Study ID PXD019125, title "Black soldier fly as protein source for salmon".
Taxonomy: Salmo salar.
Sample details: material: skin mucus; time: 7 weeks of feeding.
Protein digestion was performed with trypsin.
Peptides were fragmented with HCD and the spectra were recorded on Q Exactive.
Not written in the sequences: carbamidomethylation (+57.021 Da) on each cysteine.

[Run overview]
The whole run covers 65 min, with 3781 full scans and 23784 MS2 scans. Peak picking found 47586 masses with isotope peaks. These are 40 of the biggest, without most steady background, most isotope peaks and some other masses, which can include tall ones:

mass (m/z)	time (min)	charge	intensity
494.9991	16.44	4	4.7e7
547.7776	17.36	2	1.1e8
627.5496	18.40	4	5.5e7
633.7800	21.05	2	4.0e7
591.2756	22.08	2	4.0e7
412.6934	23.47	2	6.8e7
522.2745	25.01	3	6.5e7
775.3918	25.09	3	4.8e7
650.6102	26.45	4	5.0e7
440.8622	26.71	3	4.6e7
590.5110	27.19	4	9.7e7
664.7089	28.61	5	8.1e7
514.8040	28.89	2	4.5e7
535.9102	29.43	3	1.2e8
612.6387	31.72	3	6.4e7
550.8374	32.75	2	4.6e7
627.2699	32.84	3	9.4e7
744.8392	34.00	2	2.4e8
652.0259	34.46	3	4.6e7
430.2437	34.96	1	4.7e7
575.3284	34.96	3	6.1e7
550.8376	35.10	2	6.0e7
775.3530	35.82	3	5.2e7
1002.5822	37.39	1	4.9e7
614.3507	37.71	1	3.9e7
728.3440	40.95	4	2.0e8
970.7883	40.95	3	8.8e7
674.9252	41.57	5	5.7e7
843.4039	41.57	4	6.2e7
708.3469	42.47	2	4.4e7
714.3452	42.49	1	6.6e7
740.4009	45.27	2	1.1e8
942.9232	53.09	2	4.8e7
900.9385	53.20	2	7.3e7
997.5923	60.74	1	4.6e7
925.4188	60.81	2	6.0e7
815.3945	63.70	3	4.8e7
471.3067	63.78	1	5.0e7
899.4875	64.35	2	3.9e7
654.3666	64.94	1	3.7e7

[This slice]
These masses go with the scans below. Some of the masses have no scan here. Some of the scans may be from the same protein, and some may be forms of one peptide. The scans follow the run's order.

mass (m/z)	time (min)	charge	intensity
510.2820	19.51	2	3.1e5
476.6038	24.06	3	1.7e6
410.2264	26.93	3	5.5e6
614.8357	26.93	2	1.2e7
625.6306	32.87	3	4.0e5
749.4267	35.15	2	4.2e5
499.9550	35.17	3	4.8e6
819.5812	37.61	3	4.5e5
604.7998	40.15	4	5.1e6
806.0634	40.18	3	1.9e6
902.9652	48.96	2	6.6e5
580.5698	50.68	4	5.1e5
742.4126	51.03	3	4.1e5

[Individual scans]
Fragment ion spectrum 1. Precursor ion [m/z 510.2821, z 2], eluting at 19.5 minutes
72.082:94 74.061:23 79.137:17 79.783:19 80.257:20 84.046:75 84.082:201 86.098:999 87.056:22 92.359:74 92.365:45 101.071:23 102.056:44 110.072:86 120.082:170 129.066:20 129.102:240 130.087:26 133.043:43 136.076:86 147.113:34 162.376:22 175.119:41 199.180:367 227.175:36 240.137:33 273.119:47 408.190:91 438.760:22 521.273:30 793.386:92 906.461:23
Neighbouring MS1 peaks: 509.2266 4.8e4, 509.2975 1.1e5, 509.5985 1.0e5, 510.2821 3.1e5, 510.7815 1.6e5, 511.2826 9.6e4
Fragment matches: y1 +K 147.11, y3 +CT 408.19, y4 +I 521.27, y7 +NSA 793.39, b2 +II 227.18, y1-H2O 129.10, y1-NH3 130.09, a2 199.18, internal NSA 273.12, imm. K-NH3 84.08, imm. L/I 86.10, imm. N 87.06, imm. C(cam) 133.04
Rank 1: IINSAICTK
Assignment confidence: secure, 99%
Protein: T-complex protein 1 subunit gamma (LOC100194668, A0A1S3RWJ6)

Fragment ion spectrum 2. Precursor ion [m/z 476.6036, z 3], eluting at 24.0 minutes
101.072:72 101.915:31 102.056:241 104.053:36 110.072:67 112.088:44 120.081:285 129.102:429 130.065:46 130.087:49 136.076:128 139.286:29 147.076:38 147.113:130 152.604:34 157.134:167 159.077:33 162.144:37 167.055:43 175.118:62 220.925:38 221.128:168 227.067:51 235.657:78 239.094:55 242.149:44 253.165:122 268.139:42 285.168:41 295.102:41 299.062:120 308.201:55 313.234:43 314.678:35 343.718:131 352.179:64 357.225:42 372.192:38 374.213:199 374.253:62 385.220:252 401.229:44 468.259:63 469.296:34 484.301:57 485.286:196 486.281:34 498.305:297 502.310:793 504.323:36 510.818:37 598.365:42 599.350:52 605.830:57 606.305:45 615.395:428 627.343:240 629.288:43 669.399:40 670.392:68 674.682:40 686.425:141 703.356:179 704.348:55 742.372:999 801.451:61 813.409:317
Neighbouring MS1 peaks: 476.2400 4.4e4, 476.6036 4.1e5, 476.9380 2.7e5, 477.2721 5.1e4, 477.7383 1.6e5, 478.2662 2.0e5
Fragment matches: y1 +K 147.11, y3 +RA 374.25, y4 +Q 502.31, y5 +L 615.40, y5^2 308.20, y6 +A 686.43, y6^2 343.72, y7 +D 801.45, y7^2 401.23, b3 +IRD 385.22, b4 +L 498.31, b5 +E 627.34, b6 +D 742.37, b7 +A 813.41, b10^2 +LQR 605.83, y1-H2O 129.10, y1-NH3 130.09, y4-H2O 484.30, y4-NH3 485.29, y5-NH3 598.37, y6-NH3 669.40, b2-NH3 253.17, a3 357.23, a5 599.35, internal LQ 242.15, internal QR 285.17, imm. Q 101.07, imm. E 102.06, imm. R-NH3 112.09
Rank 1: IRDLEDALQRAK
Assignment confidence: secure, 99%
Protein: Keratin, type II cytoskeletal cochleal (LOC106572750, A0A1S3MHY1) (or a close relative)

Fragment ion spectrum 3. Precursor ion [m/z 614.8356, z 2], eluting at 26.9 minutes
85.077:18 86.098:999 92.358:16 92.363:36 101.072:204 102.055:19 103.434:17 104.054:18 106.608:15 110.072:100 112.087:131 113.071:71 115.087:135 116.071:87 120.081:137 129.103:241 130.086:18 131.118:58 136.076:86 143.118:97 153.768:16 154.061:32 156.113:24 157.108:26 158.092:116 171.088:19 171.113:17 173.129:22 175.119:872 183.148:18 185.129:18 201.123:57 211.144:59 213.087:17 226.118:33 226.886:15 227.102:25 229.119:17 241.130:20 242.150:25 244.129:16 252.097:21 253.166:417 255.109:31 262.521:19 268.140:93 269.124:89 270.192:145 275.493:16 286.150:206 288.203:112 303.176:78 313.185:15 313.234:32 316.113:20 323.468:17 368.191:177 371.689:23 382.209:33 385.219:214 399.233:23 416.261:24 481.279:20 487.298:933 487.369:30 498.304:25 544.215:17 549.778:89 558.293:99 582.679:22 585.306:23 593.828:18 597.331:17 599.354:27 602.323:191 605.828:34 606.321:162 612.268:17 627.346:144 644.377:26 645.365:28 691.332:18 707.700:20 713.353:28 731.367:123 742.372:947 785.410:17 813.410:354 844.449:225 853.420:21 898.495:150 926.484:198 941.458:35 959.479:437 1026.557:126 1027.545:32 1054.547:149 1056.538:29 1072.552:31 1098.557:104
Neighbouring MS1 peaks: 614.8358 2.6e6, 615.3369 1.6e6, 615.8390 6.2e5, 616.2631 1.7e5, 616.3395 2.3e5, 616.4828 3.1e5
Against scan 2, this peptide measures about 199.13 Da lighter. The peaks in common include that scan's b3, b4, b5, b6 and b7. Shifted by that mass: that scan's y3 to 175.12 (y1 here), y4 to 303.18 (y2 here), y5 to 416.26 (y3 here), y6 to 487.30 (y4 here), y7 to 602.32 (y5 here).
Fragment matches: y1 +R 175.12, y2 +Q 303.18, y3 +L 416.26, y4 +A 487.30, y5 +D 602.32, y6 +E 731.37, y7 +L 844.45, y8 +D 959.48, y9^2 +R 558.29, b2 +IR 270.19, b3 +D 385.22, b4 +L 498.30, b5 +E 627.35, b6 +D 742.37, b6^2 371.69, b7 +A 813.41, b8 +L 926.48, b9 +Q 1054.55, y1-H2O 157.11, y1-NH3 158.09, y2-NH3 286.15, y3-NH3 399.23, y6-H2O 713.35, y8-H2O 941.46, y9-NH3 1098.56, y9-NH3^2 549.78, b2-NH3 253.17, b3-NH3 368.19, b4-NH3 481.28, a5 599.35, a7 785.41, a8 898.50, a9 1026.56, precursor-H2O^2 605.83, precursor-NH3^2 606.32, internal AL 185.13, internal DL-CO 201.12, internal DL 229.12, internal LQ 242.15, internal ALQ 313.19, internal EDA 316.11, imm. L/I 86.10, imm. Q 101.07, imm. E 102.06, imm. R-NH3 112.09
Rank 1: IRDLEDALQR
Assignment confidence: secure, 99%
Protein: Keratin, type II cytoskeletal cochleal (LOC106572750, A0A1S3MHY1) (or a close relative)

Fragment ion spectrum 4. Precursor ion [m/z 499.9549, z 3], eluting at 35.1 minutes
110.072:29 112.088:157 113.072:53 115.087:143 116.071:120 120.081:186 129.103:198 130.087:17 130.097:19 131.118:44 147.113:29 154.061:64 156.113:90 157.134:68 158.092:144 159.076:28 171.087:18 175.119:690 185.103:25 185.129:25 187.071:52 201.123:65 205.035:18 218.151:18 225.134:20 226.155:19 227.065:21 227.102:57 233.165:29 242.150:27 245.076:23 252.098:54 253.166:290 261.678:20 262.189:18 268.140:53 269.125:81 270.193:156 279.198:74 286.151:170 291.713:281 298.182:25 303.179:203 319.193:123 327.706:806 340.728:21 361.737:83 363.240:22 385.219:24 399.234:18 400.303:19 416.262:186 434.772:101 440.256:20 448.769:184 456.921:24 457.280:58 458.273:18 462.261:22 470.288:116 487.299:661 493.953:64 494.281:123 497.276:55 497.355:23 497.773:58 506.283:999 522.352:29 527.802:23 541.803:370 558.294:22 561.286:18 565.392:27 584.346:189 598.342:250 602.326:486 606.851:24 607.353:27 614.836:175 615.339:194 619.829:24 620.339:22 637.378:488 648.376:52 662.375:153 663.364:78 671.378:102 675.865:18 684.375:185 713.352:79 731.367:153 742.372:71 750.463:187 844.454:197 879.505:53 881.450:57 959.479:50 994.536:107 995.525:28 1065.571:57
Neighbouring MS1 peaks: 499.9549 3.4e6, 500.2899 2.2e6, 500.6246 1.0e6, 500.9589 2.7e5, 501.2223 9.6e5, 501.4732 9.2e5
Compared with scan 3, the neutral mass is about 269.19 Da heavier. Shared peaks include that scan's y2, y3, y4, y5, y6, y7, y8 and y9^2. Shifted by that mass, divided by the ion's charge: that scan's b6^2 to 506.28 (b8^2 here).
Fragment matches: y1 +R 175.12, y2 +Q 303.18, y3 +L 416.26, y4 +A 487.30, y5 +D 602.33, y6 +E 731.37, y7 +L 844.45, y8 +D 959.48, y9^2 +R 558.29, y10^2 +I 614.84, y11^3 +R 462.26, b2 +LR 270.19, b5^2 +IRD 327.71, b7^2 +LE 448.77, b8^2 +D 506.28, b9^2 +A 541.80, b10^2 +L 598.34, b11^2 +Q 662.38, y1-NH3 158.09, y2-NH3 286.15, y3-NH3 399.23, y6-H2O 713.35, y11-NH3^2 684.38, b2-NH3 253.17, b4-NH3 522.35, b4-NH3^2 261.68, b5-NH3 637.38, b5-NH3^2 319.19, b6-NH3 750.46, b7-NH3 879.51, b7-NH3^2 440.26, b8-NH3 994.54, b8-H2O^2 497.28, b8-NH3^2 497.77, b9-NH3 1065.57, precursor-H2O^3 493.95, precursor-NH3^3 494.28, internal AL-CO 157.13, internal DA-CO 159.08, internal AL 185.13, internal DA 187.07, internal ED-H2O 227.07, internal LQ 242.15, internal ED 245.08, internal IRD 385.22, imm. R-NH3 112.09, y10^2 13C 615.34
Rank 1: LRIRDLEDALQR
Assignment confidence: secure, 99%
Protein: Keratin, type II cytoskeletal cochleal (LOC106572750, A0A1S3MHY1) (or a close relative)

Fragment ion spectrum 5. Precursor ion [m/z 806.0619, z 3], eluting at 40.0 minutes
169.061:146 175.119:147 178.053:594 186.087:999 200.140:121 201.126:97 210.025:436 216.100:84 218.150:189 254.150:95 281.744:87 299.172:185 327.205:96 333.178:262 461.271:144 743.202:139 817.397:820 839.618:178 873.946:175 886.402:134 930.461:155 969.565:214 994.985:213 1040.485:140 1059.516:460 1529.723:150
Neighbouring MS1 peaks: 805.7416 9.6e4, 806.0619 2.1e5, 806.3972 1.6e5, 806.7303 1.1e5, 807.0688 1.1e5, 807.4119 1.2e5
Fragment matches: y2 +AK 218.15, y3 +D 333.18, y4 +K 461.27, y15^2 817.40, y16^2 +I 873.95, y18^2 +NQ 994.99, y19^2 +E 1059.52, b2 +AN 186.09, b3 +L 299.17, y2-H2O 200.14, y2-NH3 201.13, y9-H2O 930.46, b2-NH3 169.06
Rank 1: ANLENQIAEAEERGEMAVKDAK
Assignment confidence: probable, 90%
Protein: Keratin, type II cytoskeletal cochleal (LOC106572750, A0A1S3MHY1) (or a close relative)

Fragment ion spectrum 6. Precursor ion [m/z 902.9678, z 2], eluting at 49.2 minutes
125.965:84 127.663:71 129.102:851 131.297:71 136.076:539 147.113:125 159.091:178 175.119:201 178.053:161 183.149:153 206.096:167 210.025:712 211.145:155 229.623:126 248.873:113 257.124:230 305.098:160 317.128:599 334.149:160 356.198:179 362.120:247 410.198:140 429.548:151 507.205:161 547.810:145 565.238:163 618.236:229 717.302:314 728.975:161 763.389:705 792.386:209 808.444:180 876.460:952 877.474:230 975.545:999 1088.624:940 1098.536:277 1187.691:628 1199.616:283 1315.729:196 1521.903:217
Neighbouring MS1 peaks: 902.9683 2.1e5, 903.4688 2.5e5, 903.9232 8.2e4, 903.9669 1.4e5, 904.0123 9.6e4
Fragment matches: y1 +R 175.12, y6 763.39, y7 +L 876.46, y8 +V 975.55, y9 +L 1088.62, y10 +V 1187.69, b2 +[+42.0106]-MM 305.10, b3 +G 362.12, b5 +QQ 618.24, b6 +V 717.30, internal QQ 257.12, internal MGQ 317.13
Rank 1: [+42.0106]-MMGQQVLVLSQNMKR
Assignment confidence: secure, 99%
Protein: a variant or close relative of T-complex protein 1 subunit gamma (LOC100194668, A0A1S3RWJ6)

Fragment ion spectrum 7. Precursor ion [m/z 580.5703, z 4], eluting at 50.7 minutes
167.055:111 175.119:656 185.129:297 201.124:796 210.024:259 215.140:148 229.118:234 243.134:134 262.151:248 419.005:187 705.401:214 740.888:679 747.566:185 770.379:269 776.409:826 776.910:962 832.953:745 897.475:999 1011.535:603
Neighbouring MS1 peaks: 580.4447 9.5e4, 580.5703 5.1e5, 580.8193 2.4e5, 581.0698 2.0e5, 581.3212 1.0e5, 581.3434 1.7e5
Fragment matches: y1 +R 175.12, y2 +S 262.15, y12^2 740.89, y13^2 +A 776.41, y14^2 +I 832.95, y15^2 +E 897.48, y17^2 +DI 1011.54, b2 +LA 185.13, internal LD-CO 201.12, internal IE-CO 215.14, internal LD 229.12, internal IE 243.13, y13^2 13C 776.91
Rank 1: LALDIEIATYRKLLEGEESR
Assignment confidence: probable, 90%
Protein: Keratin, type II cytoskeletal cochleal (LOC106572750, A0A1S3MHY1) (or a close relative)

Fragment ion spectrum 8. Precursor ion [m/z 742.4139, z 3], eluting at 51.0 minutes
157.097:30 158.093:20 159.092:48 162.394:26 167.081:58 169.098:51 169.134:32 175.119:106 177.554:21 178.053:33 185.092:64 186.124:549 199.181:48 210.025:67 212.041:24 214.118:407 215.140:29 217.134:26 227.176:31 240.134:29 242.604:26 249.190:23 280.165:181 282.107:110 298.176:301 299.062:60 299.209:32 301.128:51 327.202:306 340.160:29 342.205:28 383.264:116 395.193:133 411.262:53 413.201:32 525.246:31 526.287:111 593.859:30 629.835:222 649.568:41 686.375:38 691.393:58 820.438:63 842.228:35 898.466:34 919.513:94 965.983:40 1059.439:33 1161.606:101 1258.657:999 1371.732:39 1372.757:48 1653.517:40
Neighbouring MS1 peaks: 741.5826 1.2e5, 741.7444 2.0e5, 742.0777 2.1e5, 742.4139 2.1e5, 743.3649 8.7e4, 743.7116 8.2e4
Fragment matches: y1 +R 175.12, y6 691.39, y7 +E 820.44, y8 +V 919.51, y12 1161.61, y13 +P 1258.66, y13^2 629.84, y14 +L 1371.73, y14^2 686.38, b2 +NV 214.12, b3 +L 327.20, y1-NH3 158.09, a2 186.12, a3 299.21, internal PS-CO 157.10, internal PS-H2O 167.08, internal PS 185.09, internal LL-CO 199.18, internal LL 227.18, internal PSL-H2O 280.17, internal PSL 298.18, internal PGGGA 340.16, internal LLD 342.21, internal PSLL 411.26, internal LDPS 413.20
Rank 1: NVLLDPSLLPGGGAVEMAVSKR as its M+2 isotope
Assignment confidence: probable, 90%
Protein: T-complex protein 1 subunit gamma (LOC100194668, A0A1S3RWJ6)

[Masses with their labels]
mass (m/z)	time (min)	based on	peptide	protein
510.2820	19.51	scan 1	IINSAICTK	T-complex protein 1 subunit gamma (A0A1S3RWJ6)
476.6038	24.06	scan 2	IRDLEDALQRAK	Keratin, type II cytoskeletal cochleal (A0A1S3MHY1) (or a close relative)
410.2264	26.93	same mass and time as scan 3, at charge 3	IRDLEDALQR	Keratin, type II cytoskeletal cochleal (A0A1S3MHY1) (or a close relative)
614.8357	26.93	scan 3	IRDLEDALQR	Keratin, type II cytoskeletal cochleal (A0A1S3MHY1) (or a close relative)
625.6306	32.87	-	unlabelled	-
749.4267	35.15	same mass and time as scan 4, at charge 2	LRIRDLEDALQR	Keratin, type II cytoskeletal cochleal (A0A1S3MHY1) (or a close relative)
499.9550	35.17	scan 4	LRIRDLEDALQR	Keratin, type II cytoskeletal cochleal (A0A1S3MHY1) (or a close relative)
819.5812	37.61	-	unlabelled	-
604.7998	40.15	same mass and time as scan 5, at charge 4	ANLENQIAEAEERGEMAVKDAK	Keratin, type II cytoskeletal cochleal (A0A1S3MHY1) (or a close relative)
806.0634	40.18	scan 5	ANLENQIAEAEERGEMAVKDAK	Keratin, type II cytoskeletal cochleal (A0A1S3MHY1) (or a close relative)
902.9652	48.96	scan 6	[+42.0106]-MMGQQVLVLSQNMKR	a variant or close relative of T-complex protein 1 subunit gamma (A0A1S3RWJ6)
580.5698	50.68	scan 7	LALDIEIATYRKLLEGEESR	Keratin, type II cytoskeletal cochleal (A0A1S3MHY1) (or a close relative)
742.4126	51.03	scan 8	NVLLDPSLLPGGGAVEMAVSKR as its M+2 isotope	T-complex protein 1 subunit gamma (A0A1S3RWJ6)

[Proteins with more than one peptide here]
- Scans 1, 6 and 8: 3 peptides of T-complex protein 1 subunit gamma (LOC100194668, A0A1S3RWJ6) or of its close relatives.
- Scans 2, 3, 4, 5 and 7: 5 peptides of Keratin, type II cytoskeletal cochleal (LOC106572750, A0A1S3MHY1). These scans cover residues 414-449 and 467-486 of its 596 residues.